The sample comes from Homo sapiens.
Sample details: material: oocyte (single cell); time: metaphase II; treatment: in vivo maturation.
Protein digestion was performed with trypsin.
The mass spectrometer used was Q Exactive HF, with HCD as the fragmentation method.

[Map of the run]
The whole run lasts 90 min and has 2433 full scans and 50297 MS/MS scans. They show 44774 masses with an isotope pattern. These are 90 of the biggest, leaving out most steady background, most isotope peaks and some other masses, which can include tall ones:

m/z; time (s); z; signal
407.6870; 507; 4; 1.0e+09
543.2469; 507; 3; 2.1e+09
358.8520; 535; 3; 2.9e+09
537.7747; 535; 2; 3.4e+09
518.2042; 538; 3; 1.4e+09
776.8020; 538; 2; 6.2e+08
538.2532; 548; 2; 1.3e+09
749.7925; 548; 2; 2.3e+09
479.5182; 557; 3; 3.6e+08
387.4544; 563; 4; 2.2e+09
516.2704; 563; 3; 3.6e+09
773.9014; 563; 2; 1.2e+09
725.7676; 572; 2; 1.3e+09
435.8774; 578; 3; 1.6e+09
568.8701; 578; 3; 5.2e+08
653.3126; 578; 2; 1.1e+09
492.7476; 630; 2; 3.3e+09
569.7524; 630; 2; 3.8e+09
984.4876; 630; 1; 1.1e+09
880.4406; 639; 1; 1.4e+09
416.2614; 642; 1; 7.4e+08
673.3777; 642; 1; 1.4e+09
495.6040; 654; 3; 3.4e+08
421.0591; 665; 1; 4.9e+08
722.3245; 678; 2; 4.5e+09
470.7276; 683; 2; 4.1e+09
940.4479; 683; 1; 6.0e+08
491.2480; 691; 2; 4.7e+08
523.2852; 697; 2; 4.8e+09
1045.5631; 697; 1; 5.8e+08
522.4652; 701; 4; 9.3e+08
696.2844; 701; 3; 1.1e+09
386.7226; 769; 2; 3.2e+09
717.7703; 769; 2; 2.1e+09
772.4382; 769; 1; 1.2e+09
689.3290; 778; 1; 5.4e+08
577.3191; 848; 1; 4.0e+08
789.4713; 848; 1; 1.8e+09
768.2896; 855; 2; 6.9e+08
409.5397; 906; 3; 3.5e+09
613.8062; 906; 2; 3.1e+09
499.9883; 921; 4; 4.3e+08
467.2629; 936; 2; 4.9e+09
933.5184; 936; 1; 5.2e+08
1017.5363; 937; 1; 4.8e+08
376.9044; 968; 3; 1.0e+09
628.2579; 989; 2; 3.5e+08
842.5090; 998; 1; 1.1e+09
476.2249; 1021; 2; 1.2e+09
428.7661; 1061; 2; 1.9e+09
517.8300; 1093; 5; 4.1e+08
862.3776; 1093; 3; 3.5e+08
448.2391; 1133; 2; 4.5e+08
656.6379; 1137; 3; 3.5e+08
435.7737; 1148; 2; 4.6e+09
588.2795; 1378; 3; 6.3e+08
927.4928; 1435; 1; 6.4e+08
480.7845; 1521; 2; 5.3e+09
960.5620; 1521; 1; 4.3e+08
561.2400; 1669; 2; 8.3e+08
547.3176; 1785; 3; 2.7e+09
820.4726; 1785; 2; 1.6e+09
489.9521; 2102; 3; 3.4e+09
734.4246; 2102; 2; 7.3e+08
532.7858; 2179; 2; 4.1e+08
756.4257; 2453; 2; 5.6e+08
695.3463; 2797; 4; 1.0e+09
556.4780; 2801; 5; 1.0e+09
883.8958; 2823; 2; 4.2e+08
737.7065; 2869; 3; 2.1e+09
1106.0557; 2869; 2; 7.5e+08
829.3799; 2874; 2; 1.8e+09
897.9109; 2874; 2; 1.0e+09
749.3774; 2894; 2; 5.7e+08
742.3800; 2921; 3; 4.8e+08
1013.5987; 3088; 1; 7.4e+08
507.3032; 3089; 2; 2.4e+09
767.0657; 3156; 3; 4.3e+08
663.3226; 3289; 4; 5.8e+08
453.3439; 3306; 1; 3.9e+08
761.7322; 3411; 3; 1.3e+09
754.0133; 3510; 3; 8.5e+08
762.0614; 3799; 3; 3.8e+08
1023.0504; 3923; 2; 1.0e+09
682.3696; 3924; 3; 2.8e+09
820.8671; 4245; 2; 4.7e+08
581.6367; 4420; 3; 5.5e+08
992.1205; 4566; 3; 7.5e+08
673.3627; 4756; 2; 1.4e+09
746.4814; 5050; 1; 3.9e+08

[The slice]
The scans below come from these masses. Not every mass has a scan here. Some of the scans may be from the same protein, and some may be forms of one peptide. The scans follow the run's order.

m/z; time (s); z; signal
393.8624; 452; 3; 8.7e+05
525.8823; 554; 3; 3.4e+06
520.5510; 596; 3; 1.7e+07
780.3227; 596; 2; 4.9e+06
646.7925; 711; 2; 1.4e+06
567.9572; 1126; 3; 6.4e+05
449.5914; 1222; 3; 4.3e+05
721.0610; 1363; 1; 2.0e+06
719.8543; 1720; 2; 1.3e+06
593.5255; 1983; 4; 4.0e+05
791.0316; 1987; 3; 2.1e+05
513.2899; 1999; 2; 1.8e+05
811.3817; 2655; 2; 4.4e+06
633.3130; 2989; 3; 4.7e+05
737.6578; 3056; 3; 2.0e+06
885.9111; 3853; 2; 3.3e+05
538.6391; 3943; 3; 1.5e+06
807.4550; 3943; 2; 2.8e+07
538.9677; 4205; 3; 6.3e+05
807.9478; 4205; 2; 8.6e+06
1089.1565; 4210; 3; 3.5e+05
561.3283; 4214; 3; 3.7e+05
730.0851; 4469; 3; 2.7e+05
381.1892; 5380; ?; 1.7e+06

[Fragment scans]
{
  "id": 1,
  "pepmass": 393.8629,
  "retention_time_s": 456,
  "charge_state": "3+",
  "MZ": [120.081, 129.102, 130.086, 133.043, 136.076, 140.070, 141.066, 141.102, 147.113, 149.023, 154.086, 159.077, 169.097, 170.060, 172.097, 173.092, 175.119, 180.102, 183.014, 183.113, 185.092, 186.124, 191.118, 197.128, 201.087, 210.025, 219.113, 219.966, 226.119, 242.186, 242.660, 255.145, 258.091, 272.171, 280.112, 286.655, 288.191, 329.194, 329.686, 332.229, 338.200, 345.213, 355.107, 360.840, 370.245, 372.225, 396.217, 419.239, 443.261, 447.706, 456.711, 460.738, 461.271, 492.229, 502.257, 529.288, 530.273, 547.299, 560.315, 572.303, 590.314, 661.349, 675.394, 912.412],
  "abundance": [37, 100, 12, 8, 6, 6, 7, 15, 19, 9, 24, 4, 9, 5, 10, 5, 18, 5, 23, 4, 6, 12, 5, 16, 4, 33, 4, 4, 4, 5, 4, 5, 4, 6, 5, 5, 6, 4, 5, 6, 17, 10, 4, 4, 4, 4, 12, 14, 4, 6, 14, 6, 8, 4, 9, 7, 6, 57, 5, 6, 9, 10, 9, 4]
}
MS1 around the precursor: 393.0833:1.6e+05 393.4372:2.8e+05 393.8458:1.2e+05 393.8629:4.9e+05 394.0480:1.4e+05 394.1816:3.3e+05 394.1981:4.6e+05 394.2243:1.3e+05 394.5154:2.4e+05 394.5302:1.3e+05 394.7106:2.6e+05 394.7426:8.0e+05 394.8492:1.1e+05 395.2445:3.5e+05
Labelled peaks:
ion	m/z
y(1)-H2O	129.10
y(1)-NH3	130.09
C(cam) immonium	133.04
Y immonium	136.08
y(1)	147.11
b(2)	197.13
y(9)+++	360.84
y(7)++	456.71
y(8)++	492.23
y(7)	912.41
Rank 1: VPAPC[+57.0215]HYAHK (confidence 90%)

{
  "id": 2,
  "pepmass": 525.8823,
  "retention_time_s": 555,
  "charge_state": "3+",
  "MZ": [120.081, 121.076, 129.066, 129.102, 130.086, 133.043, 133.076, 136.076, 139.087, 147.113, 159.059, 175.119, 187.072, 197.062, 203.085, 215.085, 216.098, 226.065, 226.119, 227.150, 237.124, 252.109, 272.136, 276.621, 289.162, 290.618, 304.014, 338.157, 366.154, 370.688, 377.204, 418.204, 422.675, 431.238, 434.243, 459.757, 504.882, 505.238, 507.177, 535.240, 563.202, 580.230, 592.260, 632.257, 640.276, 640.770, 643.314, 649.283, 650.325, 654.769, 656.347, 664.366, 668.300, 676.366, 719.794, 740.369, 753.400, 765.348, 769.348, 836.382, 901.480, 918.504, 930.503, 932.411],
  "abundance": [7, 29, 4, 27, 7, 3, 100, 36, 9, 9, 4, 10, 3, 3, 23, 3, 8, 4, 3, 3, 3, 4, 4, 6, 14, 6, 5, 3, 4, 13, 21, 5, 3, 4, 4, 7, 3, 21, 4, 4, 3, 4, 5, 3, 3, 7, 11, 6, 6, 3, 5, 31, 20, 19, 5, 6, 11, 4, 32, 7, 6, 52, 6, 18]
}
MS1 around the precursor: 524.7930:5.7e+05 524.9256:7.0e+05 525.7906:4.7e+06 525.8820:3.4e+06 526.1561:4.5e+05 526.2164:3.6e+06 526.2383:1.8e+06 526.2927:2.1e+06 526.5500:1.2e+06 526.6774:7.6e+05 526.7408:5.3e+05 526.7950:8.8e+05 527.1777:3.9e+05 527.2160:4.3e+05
Labelled peaks:
ion	m/z
Y immonium	136.08
y(1)	175.12
b(2)-CH4SO	215.09
GGH internal	252.11
y(2)-NH3	272.14
y(2)	289.16
NGGH internal	366.15
y(3)	418.20
y(4)	505.24
y(8)++	535.24
b(6)-CH4SO	580.23
y(10)++	592.26
y(11)-H2O++	640.28
y(11)-NH3++	640.77
y(11)++	649.28
y(5)	668.30
y(6)	769.35
y(7)	932.41
Rank 1: MM[+15.9949]NGGHYTYSENR (confidence 50%); or M[+15.9949]MNGGHYTYSENR (confidence 45%)

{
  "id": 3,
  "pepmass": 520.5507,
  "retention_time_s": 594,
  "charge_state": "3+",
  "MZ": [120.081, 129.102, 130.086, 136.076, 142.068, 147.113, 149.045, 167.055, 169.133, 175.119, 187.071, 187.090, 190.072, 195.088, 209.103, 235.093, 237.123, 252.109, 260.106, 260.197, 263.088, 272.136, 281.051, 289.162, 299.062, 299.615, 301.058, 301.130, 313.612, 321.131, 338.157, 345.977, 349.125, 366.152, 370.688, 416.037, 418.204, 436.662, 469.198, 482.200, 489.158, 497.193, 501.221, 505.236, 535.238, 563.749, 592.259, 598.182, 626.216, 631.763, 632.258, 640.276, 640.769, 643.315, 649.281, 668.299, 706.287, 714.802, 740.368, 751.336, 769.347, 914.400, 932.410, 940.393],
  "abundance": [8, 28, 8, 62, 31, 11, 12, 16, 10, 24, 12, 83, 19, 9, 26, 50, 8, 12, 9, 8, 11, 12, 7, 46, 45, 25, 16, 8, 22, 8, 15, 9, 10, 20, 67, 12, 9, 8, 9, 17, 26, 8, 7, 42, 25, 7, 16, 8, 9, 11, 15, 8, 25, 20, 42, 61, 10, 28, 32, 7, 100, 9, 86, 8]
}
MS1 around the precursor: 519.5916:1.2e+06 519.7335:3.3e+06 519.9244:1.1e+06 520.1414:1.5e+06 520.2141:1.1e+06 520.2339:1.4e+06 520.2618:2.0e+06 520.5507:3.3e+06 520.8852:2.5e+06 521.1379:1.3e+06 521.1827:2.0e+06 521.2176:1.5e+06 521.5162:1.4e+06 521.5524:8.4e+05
Labelled peaks:
ion	m/z
Y immonium	136.08
y(1)	175.12
GH internal	195.09
a(2)	235.09
GGH internal	252.11
b(2)	263.09
y(2)-NH3	272.14
y(2)	289.16
HY internal	301.13
NGGH internal	366.15
y(3)	418.20
y(4)	505.24
y(8)++	535.24
y(9)++	563.75
y(10)++	592.26
y(11)-H2O++	640.28
y(11)-NH3++	640.77
y(11)++	649.28
y(5)	668.30
y(12)-NH3++	706.29
y(12)++	714.80
y(6)-H2O	751.34
y(6)	769.35
y(7)-H2O	914.40
y(7)	932.41
Rank 1: MMNGGHYTYSENR (confidence 99%)

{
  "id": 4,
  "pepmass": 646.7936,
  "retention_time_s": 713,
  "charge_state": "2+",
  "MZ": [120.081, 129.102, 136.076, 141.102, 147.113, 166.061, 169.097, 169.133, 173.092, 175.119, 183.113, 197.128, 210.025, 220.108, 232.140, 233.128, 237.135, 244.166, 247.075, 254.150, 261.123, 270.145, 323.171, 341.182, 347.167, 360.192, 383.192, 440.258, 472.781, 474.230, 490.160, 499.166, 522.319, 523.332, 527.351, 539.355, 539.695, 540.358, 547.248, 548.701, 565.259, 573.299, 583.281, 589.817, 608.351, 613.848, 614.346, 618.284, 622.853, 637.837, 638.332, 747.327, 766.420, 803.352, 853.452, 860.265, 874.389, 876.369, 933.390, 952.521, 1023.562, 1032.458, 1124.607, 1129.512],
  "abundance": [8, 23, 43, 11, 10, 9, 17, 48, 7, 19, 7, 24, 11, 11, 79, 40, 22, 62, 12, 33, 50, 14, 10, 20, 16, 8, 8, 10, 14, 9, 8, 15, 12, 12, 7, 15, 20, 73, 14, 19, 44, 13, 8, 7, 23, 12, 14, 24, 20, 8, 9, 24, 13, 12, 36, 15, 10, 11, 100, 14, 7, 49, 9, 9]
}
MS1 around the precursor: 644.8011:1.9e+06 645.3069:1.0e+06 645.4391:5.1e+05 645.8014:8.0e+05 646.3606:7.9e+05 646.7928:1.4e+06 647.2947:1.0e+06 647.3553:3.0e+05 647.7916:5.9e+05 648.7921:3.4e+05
Labelled peaks:
ion	m/z
Y immonium	136.08
y(1)	175.12
y(2)	232.14
a(2)	233.13
PVG internal	254.15
b(2)	261.12
y(3)	347.17
b(3)	360.19
PVGE internal	383.19
y(5)	547.25
y(11)++	565.26
y(6)	618.28
y(7)	747.33
y(8)	876.37
y(9)	933.39
y(10)	1032.46
y(11)	1129.51
Rank 1: YPVGEEAAEDGR (confidence 99%)

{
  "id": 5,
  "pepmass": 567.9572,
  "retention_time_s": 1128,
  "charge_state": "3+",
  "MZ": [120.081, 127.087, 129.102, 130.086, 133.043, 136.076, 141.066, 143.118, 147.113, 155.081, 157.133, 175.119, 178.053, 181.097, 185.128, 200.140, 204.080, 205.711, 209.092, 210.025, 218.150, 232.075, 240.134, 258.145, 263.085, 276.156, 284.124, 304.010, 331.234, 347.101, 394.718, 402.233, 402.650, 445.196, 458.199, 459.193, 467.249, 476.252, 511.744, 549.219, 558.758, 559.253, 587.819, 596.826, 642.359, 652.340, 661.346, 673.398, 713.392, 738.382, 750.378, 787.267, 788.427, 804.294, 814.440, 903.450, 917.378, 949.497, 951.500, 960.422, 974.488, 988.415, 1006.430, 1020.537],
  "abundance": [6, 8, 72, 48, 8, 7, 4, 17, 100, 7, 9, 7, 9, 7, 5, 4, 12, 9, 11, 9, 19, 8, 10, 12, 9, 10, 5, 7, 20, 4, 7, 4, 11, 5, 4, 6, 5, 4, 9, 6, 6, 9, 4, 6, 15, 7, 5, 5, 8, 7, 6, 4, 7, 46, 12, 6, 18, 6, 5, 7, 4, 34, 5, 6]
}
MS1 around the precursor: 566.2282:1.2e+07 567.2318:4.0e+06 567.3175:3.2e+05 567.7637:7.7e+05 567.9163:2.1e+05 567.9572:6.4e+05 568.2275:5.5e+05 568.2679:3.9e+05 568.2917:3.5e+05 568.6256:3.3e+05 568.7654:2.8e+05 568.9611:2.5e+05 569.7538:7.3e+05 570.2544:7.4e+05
Labelled peaks:
ion	m/z
y(1)	175.12
b(2)-H2O	209.09
b(3)	284.12
y(8)-H2O++	467.25
y(8)++	476.25
y(11)-H2O++	587.82
y(11)++	596.83
y(5)	642.36
y(12)-H2O++	652.34
y(12)++	661.35
y(6)	713.39
y(14)++	738.38
y(7)	814.44
y(8)	951.50
Rank 1: EPGPEAGLHTAPLQER (confidence 90%)

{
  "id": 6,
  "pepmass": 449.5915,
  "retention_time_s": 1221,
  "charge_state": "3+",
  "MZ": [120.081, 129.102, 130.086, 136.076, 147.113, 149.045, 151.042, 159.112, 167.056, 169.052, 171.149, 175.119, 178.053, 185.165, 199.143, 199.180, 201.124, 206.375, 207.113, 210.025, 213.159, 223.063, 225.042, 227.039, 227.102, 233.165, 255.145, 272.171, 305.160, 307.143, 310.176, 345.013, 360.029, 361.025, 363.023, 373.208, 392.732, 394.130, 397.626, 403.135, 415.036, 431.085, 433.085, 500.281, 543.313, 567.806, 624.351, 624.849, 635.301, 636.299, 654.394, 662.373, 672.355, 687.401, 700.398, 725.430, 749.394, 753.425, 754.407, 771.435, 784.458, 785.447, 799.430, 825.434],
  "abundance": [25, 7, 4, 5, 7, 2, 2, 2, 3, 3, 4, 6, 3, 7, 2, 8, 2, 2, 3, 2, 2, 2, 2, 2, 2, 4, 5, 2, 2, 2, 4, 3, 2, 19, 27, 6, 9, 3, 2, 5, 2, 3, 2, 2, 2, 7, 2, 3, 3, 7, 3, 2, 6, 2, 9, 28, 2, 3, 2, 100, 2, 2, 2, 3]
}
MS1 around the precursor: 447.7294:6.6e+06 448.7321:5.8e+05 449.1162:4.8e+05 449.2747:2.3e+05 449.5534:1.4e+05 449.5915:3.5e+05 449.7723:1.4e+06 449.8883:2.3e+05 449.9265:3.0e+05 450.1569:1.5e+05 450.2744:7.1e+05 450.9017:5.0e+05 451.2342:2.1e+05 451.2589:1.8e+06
Labelled peaks:
ion	m/z
y(1)-H2O	129.10
y(1)-NH3	130.09
Y immonium	136.08
y(1)	147.11
a(2)	185.17
b(2)	213.16
y(2)	310.18
y(9)++	567.81
y(10)++	624.35
y(10)++ isotope	624.85
Rank 1: VISRPQWVAYK (confidence 90%)

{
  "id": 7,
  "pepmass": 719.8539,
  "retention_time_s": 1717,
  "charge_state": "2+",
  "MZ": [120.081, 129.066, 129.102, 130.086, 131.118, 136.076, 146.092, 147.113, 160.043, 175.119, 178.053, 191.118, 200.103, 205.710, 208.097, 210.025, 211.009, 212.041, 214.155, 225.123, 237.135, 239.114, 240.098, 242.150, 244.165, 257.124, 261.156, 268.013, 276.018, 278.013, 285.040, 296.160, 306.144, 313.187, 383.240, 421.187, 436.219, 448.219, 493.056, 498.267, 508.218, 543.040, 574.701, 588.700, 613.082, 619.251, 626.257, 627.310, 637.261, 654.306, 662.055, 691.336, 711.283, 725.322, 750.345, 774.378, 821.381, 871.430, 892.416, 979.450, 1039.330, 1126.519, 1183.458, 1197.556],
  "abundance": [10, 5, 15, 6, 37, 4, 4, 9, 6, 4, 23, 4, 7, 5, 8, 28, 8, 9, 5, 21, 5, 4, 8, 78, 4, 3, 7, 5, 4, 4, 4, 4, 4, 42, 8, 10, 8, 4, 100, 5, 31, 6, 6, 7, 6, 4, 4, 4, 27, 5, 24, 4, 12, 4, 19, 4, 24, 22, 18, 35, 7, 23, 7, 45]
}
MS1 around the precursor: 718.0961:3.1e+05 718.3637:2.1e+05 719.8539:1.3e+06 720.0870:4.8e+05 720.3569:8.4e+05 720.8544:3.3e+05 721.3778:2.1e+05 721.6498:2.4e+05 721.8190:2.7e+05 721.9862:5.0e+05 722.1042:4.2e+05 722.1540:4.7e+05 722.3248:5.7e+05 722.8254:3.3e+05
Labelled peaks:
ion	m/z
F immonium	120.08
y(1)-H2O	129.10
y(1)-NH3	130.09
y(1)	147.11
QA internal	200.10
a(2)	214.16
b(2)-NH3	225.12
b(2)	242.15
y(2)	261.16
b(3)-NH3	296.16
AFS internal	306.14
b(3)	313.19
y(3)	421.19
y(4)	508.22
y(5)-H2O	619.25
y(5)	637.26
y(12)-H2O++	654.31
y(6)	750.35
y(7)	821.38
y(8)	892.42
y(9)	979.45
y(10)	1126.52
y(11)	1197.56
Rank 1: LQAFSAAIESC[+57.0215]NK (confidence 99%)

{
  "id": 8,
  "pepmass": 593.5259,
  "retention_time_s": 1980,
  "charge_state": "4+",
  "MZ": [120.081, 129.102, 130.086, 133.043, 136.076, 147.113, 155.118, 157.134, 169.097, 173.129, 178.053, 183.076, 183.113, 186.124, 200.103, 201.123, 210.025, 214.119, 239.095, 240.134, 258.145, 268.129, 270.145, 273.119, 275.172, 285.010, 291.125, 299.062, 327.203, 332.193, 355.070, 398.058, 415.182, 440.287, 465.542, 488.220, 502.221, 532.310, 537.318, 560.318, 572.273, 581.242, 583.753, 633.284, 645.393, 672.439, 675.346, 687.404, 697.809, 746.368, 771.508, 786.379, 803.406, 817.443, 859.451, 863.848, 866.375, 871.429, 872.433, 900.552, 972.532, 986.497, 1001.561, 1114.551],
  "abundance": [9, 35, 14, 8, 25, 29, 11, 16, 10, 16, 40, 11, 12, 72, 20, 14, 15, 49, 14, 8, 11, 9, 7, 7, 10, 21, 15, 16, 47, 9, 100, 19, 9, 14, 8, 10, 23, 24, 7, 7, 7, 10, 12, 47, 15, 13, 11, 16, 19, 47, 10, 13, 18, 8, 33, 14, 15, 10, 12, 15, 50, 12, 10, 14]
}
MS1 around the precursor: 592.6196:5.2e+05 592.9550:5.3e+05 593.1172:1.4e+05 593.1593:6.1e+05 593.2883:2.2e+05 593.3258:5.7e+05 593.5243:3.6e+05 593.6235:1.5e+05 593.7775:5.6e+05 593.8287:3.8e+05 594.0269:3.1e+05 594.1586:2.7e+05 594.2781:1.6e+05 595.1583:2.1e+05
Labelled peaks:
ion	m/z
y(1)-H2O	129.10
y(1)-NH3	130.09
C(cam) immonium	133.04
Y immonium	136.08
y(1)	147.11
y(5)-NH3++	258.15
b(5)++	291.13
b(12)+++	465.54
b(9)++	502.22
y(5)	532.31
b(5)	581.24
b(10)++	583.75
y(6)	645.39
b(12)++	697.81
y(8)	817.44
b(15)++	863.85
b(8)	866.38
Rank 1: RGHDDLGDHYLDC[+57.0215]GDLSNALK (confidence 90%)
Looks chimeric with: NVLLLGEDGAGK, 2+, precursor 593.33. Ions: b(2) 214.12, y(3) 275.17, b(3) 327.20, y(4) 332.19, b(4) 440.29, y(7) 633.28, y(8) 746.37, y(9) 859.45, y(10) 972.53

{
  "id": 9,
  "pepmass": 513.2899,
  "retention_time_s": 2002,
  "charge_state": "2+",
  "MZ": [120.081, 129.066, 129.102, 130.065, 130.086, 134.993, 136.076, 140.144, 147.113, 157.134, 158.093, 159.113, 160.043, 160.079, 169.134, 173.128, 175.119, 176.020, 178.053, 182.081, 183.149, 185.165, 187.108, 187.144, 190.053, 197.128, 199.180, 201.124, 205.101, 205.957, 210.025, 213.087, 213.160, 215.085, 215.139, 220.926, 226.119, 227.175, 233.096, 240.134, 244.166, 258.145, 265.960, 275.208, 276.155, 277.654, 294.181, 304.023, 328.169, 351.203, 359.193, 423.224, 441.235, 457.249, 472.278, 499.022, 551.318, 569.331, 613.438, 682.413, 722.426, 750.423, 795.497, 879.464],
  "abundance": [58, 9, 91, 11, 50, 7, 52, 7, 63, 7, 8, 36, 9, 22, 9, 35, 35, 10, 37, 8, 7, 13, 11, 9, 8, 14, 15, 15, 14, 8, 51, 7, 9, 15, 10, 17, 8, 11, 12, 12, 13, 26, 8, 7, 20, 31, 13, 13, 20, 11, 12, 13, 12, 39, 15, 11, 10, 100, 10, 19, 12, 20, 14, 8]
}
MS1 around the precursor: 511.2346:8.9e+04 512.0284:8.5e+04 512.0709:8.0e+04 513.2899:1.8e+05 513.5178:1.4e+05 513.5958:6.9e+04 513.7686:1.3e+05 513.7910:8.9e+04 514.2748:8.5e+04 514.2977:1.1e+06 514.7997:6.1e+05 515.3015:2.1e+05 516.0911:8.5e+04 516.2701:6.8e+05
Labelled peaks:
ion	m/z
y(1)-H2O	129.10
y(1)-NH3	130.09
y(1)	147.11
y(2)-H2O	258.15
y(2)	276.16
PPV internal	294.18
PPVE internal	423.22
b(4)	457.25
y(4)	472.28
y(5)-H2O	551.32
y(5)	569.33
y(6)	682.41
a(7)	722.43
b(7)	750.42
y(7)	795.50
b(8)	879.46
Rank 1: M[+15.9949]T[-18.0106]ILPPVEK (confidence 90%)

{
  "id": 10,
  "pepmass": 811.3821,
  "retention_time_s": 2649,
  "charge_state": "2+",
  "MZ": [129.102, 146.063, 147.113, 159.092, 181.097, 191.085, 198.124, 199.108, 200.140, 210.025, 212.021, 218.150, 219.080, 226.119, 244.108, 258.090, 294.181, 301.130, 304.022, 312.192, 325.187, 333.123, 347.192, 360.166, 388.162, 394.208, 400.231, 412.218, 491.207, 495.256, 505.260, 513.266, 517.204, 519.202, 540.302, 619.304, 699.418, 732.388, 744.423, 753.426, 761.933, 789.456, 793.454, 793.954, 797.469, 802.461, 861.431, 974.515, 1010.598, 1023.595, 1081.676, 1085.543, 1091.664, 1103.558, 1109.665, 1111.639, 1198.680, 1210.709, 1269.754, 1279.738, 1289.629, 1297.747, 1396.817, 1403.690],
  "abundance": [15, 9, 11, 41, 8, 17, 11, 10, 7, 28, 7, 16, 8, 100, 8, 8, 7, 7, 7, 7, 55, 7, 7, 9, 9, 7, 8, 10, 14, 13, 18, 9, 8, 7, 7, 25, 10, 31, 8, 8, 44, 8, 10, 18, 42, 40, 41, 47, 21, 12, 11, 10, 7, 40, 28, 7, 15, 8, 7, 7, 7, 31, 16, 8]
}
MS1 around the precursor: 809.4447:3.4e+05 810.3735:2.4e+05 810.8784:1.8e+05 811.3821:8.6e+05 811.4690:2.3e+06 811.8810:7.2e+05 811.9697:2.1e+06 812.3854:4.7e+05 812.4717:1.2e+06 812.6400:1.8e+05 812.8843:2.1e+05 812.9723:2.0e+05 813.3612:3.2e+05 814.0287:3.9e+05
Labelled peaks:
ion	m/z
y(1)-H2O	129.10
y(1)	147.11
W immonium	159.09
a(2)	191.09
y(2)-H2O	200.14
y(2)	218.15
b(2)	219.08
b(3)-H2O	258.09
GGW internal	301.13
b(4)	333.12
y(3)	347.19
SGGW internal	388.16
a(5)	491.21
y(5)	505.26
b(5)	519.20
y(6)	619.30
y(7)	732.39
y(8)	861.43
y(9)	974.52
y(10)-H2O	1085.54
y(10)	1103.56
y(11)	1289.63
y(13)	1403.69
Rank 1: MSGGWELELNGTEAK (confidence 99%)

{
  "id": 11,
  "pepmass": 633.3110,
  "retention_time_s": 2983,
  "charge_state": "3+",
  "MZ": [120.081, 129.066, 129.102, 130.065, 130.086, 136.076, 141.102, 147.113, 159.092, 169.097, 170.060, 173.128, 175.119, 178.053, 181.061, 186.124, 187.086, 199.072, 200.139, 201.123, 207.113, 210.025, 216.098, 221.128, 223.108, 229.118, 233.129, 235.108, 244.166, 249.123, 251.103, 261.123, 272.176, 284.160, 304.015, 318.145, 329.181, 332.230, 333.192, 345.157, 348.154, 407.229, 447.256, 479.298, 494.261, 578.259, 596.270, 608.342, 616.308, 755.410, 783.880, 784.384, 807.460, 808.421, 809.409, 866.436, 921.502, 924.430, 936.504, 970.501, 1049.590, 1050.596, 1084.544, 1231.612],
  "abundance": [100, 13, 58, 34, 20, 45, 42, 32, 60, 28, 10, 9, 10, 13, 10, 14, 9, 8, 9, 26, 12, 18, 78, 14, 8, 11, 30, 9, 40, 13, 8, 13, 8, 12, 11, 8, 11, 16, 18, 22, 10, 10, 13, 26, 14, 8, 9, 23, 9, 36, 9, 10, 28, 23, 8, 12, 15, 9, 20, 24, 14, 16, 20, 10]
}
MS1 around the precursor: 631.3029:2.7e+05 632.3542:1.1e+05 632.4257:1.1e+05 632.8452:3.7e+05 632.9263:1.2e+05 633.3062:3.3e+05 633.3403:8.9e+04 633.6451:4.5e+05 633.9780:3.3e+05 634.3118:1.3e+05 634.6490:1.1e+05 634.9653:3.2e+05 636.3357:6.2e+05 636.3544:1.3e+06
Labelled peaks:
ion	m/z
F immonium	120.08
y(1)-H2O	129.10
y(1)-NH3	130.09
Y immonium	136.08
a(2)	141.10
y(1)	147.11
b(2)	169.10
y(3)	332.23
FGK internal	333.19
PYS internal	348.15
y(4)	479.30
PYSFT internal	596.27
y(5)	608.34
y(10)++	616.31
y(6)	755.41
y(13)++	783.88
y(13)++ isotope	784.38
y(7)-NH3	866.44
y(8)	970.50
y(9)	1084.54
y(10)	1231.61
Rank 1: APYSFTFNSQFEFGKK (confidence 99%)
Looks chimeric with: TNLESILSYPK, 2+, precursor 632.84. Ions: b(2) 216.10, y(2) 244.17, b(3) 329.18, y(3) 407.23, y(4) 494.26, y(7) 807.46, y(8) 936.50, y(9) 1049.59

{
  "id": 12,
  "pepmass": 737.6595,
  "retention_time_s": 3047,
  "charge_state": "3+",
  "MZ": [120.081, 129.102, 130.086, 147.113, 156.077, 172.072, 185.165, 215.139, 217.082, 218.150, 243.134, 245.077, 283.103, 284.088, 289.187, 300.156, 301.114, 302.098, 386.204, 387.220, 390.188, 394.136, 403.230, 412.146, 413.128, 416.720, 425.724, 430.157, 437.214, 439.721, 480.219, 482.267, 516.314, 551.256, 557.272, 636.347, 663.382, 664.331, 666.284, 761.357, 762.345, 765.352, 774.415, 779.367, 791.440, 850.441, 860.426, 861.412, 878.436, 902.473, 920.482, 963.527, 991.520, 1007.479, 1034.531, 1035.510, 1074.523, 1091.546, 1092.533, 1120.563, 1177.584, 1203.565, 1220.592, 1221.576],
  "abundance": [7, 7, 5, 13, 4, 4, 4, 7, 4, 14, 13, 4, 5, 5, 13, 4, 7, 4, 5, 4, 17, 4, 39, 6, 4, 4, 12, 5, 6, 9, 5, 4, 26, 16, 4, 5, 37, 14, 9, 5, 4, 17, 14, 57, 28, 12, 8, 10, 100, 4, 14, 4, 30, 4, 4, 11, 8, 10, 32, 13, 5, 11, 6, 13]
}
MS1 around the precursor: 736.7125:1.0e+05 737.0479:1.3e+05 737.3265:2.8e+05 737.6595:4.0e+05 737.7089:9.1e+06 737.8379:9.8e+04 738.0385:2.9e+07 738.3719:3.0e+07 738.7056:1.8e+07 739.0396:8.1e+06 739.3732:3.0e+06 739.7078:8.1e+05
Labelled peaks:
ion	m/z
F immonium	120.08
b(3)-H2O	284.09
b(3)	302.10
b(5)-H2O	412.15
b(5)	430.16
Rank 1: ADDAGLETPLC[+57.0215]SEQFGSGEAR as its M+1 isotope (confidence 35%); or KYHC[+57.0215]SEC[+57.0215]DAAFSRSDHLK (confidence 10%); or something unlisted (confidence 55%)

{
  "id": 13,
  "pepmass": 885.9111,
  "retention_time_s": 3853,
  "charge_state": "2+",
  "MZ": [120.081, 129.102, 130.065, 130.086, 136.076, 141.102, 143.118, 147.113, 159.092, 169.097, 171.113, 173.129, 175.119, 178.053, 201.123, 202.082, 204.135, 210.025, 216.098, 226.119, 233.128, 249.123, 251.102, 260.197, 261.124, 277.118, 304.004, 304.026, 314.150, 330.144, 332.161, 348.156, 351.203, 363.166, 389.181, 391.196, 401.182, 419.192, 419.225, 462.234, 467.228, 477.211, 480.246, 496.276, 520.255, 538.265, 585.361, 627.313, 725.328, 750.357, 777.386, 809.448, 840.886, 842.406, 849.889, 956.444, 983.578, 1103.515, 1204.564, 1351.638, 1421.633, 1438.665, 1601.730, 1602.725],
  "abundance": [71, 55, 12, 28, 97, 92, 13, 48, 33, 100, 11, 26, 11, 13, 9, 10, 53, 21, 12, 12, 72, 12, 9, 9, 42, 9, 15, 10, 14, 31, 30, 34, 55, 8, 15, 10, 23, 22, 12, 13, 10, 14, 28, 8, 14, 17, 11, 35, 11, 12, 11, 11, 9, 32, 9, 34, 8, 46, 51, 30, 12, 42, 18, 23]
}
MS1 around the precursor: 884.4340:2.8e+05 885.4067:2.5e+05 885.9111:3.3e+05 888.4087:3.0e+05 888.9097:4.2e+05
Labelled peaks:
ion	m/z
F immonium	120.08
y(1)-H2O	129.10
y(1)-NH3	130.09
Y immonium	136.08
a(2)	141.10
y(1)	147.11
b(2)	169.10
NS internal	202.08
y(2)	204.14
SQ internal	216.10
PY-CO internal	233.13
FT internal	249.12
YS internal	251.10
PY internal	261.12
FE internal	277.12
b(3)-H2O	314.15
PYS-H2O internal	330.14
b(3)	332.16
PYS internal	348.16
y(3)	351.20
TFN internal	363.17
a(4)	391.20
b(4)-H2O	401.18
b(4)	419.19
y(4)-H2O	462.23
FNSQ internal	477.21
y(4)	480.25
y(5)	627.31
y(14)-H2O++	840.89
y(7)	842.41
y(14)++	849.89
y(8)	956.44
y(9)	1103.52
y(10)	1204.56
y(11)	1351.64
y(12)-NH3	1421.63
y(12)	1438.67
y(13)	1601.73
y(13) isotope	1602.73
Rank 1: APYSFTFNSQFEFGK as its M+1 isotope (confidence 99%)

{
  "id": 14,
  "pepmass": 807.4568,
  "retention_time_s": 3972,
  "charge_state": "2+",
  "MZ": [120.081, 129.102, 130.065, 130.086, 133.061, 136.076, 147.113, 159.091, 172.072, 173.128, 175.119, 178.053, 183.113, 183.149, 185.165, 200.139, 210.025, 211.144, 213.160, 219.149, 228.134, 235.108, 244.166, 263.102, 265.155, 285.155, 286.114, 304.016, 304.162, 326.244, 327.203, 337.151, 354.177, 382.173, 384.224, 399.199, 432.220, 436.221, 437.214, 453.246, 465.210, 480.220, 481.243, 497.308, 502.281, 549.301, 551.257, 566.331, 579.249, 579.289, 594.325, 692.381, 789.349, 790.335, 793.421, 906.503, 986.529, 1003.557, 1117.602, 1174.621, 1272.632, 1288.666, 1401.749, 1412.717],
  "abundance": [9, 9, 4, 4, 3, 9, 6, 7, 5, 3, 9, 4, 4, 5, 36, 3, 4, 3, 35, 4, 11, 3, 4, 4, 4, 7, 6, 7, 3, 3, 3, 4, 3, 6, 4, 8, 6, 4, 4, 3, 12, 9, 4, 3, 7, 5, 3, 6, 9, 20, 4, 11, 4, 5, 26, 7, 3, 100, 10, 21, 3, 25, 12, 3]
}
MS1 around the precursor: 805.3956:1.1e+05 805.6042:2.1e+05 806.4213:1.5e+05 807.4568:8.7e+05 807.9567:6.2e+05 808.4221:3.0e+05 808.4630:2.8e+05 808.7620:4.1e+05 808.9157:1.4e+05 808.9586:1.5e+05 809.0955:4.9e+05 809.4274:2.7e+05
Labelled peaks:
ion	m/z
F immonium	120.08
NG internal	172.07
y(1)	175.12
PI-CO internal	183.15
a(2)	185.17
IN-CO internal	200.14
PI internal	211.14
b(2)	213.16
IN internal	228.13
ING internal	285.16
NGN internal	286.11
y(2)	304.16
b(3)	326.24
VIN internal	327.20
VING internal	384.22
INGN internal	399.20
y(3)	432.22
b(5)	497.31
y(8)++	502.28
y(4)	579.29
b(6)-NH3	594.33
y(6)	793.42
y(7)	906.50
y(8)-NH3	986.53
y(8)	1003.56
y(9)	1117.60
y(10)	1174.62
y(11)	1288.67
y(12)	1401.75
Rank 1: LVINGNPITIFQER (confidence 99%)

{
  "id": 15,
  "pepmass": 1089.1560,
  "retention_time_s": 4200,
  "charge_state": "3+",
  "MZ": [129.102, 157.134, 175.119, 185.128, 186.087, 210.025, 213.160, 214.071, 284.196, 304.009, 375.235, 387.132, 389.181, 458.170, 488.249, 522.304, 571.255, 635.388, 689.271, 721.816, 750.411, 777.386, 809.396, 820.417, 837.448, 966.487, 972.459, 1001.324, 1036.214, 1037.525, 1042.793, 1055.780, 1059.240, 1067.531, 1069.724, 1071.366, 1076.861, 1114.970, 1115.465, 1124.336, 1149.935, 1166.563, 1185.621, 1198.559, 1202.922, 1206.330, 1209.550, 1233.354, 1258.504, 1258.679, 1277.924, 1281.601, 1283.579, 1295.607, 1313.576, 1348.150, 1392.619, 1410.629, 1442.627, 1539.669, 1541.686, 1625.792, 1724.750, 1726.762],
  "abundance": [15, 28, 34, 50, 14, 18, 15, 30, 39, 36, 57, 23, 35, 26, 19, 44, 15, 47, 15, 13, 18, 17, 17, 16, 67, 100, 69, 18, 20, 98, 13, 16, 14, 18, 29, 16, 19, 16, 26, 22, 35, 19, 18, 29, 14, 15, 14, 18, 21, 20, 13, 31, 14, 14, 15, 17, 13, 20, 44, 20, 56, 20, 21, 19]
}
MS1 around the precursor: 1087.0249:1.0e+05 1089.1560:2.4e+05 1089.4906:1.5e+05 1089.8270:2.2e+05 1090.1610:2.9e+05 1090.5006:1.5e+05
Labelled peaks:
ion	m/z
a(2)	157.13
b(2)	185.13
b(3)	284.20
b(12)++	721.82
b(7)	809.40
y(8)	966.49
b(8)	972.46
y(10)	1166.56
b(10)	1198.56
y(11)	1295.61
b(11)	1313.58
y(12)-H2O	1392.62
y(12)	1410.63
b(12)	1442.63
y(13)	1539.67
b(13)	1541.69
y(15)	1724.75
b(15)	1726.76
Rank 1: ALVLDC[+57.0215]HYPEDEVGQEDEAESDIFSIRE (confidence 85%); or something unlisted (confidence 15%)

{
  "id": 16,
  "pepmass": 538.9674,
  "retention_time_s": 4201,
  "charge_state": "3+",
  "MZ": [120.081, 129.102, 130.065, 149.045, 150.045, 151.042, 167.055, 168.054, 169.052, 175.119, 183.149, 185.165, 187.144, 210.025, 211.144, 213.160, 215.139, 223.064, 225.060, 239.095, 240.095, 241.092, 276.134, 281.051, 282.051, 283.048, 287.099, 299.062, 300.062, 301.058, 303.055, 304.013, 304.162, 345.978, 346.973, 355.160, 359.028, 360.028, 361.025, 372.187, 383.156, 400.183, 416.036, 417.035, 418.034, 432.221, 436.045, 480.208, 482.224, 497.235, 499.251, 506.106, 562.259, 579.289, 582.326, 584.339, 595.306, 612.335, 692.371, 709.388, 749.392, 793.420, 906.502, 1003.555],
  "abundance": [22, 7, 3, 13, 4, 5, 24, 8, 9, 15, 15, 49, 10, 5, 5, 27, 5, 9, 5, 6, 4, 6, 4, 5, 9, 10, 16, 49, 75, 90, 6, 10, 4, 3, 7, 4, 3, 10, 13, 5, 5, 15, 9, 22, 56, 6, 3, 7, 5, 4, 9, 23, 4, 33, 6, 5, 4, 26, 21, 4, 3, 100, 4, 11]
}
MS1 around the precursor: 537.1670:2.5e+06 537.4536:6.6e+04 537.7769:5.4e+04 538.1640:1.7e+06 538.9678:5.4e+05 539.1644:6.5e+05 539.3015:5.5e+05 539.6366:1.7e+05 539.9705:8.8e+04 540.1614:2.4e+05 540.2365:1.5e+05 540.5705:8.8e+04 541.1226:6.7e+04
Relative to scan 14, this peptide measures about 0.98 Da heavier. The peaks in common include that scan's b(2), y(1), y(2), y(3), y(4), y(6), y(7) and y(8).
Labelled peaks:
ion	m/z
F immonium	120.08
y(1)	175.12
a(2)	185.17
b(2)	213.16
N[+0.9840]GN internal	287.10
y(2)	304.16
IN[+0.9840]GN internal	400.18
y(3)	432.22
y(4)-NH3	562.26
y(4)	579.29
a(6)	584.34
b(6)-NH3	595.31
b(6)	612.34
y(5)	692.37
b(7)	709.39
y(6)	793.42
y(7)	906.50
y(8)	1003.56
Rank 1: LVIN[+0.9840]GNPITIFQER (confidence 90%); or LVINGN[+0.9840]PITIFQER (confidence 5%)

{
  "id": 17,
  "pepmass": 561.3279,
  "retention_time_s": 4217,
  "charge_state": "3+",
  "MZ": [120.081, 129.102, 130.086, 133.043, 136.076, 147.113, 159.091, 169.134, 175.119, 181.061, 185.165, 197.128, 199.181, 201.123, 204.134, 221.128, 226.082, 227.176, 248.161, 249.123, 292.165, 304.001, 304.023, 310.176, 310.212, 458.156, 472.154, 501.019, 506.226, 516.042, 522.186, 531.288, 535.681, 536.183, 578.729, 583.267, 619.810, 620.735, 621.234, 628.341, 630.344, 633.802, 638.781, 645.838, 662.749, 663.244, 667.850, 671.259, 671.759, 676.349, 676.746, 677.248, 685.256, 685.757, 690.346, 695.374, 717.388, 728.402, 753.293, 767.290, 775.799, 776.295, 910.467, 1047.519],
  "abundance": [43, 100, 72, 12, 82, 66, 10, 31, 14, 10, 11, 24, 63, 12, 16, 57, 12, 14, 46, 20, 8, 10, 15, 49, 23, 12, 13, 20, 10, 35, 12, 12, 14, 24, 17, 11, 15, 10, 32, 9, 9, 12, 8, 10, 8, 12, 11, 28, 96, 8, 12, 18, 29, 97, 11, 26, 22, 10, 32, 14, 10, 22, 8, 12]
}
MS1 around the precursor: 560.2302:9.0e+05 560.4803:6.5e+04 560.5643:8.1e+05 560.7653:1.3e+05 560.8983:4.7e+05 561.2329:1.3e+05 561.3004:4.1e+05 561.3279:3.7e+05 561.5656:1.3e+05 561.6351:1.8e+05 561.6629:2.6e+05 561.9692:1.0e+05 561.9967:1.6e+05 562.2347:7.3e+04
Labelled peaks:
ion	m/z
F immonium	120.08
y(1)-H2O	129.10
y(1)-NH3	130.09
y(1)	147.11
W immonium	159.09
a(2)	199.18
b(2)	227.18
y(2)	248.16
LPV internal	310.21
y(10)++	630.34
y(12)++	728.40
y(7)	910.47
y(8)	1047.52
Rank 1: LLPVLVHTFWIDTK (confidence 90%)

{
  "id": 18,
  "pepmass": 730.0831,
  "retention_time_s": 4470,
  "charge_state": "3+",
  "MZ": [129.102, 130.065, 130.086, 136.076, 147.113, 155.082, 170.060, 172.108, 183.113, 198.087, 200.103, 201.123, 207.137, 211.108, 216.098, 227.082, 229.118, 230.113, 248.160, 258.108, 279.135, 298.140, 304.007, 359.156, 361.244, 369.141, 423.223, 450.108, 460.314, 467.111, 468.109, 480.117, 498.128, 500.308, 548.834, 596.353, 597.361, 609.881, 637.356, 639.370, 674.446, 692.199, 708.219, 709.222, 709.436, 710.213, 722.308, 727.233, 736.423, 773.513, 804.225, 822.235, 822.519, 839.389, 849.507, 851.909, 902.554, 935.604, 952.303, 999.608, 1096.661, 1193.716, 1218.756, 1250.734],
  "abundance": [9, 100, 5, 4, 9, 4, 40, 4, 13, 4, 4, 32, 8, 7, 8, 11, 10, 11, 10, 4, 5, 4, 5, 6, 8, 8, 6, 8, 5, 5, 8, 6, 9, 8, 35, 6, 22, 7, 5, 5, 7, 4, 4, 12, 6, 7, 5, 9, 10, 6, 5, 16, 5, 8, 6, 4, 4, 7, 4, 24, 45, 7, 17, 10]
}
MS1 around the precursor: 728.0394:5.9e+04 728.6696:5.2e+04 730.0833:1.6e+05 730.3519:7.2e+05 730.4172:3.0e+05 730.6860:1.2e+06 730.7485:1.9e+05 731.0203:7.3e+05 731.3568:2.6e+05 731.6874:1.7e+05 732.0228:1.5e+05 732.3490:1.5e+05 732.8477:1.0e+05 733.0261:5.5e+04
Labelled peaks:
ion	m/z
y(1)-H2O	129.10
y(1)-NH3	130.09
y(1)	147.11
a(2)	172.11
b(2)	200.10
y(2)-NH3	201.12
b(4)-NH3	369.14
y(5)	596.35
y(11)++	609.88
y(6)	709.44
y(7)	822.52
b(8)-H2O	839.39
y(8)	935.60
y(11)	1218.76
Rank 1: QAADLTQELPSVLLLHQLAK (confidence 90%)

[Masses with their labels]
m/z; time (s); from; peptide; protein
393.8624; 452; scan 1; VPAPC[+57.0215]HYAHK; PIWIL3
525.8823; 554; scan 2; MM[+15.9949]NGGHYTYSENR (site uncertain); PARK7
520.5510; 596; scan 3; MMNGGHYTYSENR; PARK7
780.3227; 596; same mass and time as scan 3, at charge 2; MMNGGHYTYSENR; PARK7
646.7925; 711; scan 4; YPVGEEAAEDGR; GDF9
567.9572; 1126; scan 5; EPGPEAGLHTAPLQER; PIWIL3
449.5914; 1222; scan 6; VISRPQWVAYK; PIWIL3
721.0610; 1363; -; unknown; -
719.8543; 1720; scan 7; LQAFSAAIESC[+57.0215]NK; FKBP4
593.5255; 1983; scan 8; RGHDDLGDHYLDC[+57.0215]GDLSNALK; GPS1
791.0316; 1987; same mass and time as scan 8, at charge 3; RGHDDLGDHYLDC[+57.0215]GDLSNALK; GPS1
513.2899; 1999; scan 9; M[+15.9949]T[-18.0106]ILPPVEK; GPT2
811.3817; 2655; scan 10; MSGGWELELNGTEAK; C1QBP
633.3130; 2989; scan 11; APYSFTFNSQFEFGKK; GDF9
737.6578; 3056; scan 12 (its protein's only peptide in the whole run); ADDAGLETPLC[+57.0215]SEQFGSGEAR as its M+1 isotope (only a guess); RUSF1, if the peptide is right (rests on one peptide)
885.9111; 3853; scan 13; APYSFTFNSQFEFGK as its M+1 isotope; GDF9
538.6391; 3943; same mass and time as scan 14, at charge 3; LVINGNPITIFQER; GAPDH
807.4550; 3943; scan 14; LVINGNPITIFQER; GAPDH
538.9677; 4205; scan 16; LVIN[+0.9840]GNPITIFQER (site uncertain); GAPDH
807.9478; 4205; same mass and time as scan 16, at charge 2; LVIN[+0.9840]GNPITIFQER (site uncertain); GAPDH
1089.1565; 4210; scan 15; ALVLDC[+57.0215]HYPEDEVGQEDEAESDIFSIRE; C1QBP
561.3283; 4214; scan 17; LLPVLVHTFWIDTK; MTX1
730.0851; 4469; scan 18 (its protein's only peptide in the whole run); QAADLTQELPSVLLLHQLAK; B3GLCT (rests on one peptide)
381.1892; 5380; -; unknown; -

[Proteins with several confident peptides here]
- Scans 1, 5 and 6: 3 peptides of Piwi-like protein 3 (PIWIL3, Q7Z3Z3). These scans cover residues 78-93, 134-144 and 849-858 of its 882 residues.
- Scans 4, 11 and 13: 3 peptides of Growth/differentiation factor 9 (GDF9, O60383). These scans cover residues 193-208 and 300-311 of its 454 residues.
- Scans 10 and 15: 2 peptides of Complement component 1 Q subcomponent-binding protein, mitochondrial (C1QBP, Q07021). These scans cover residues 105-119 and 181-208 of its 282 residues.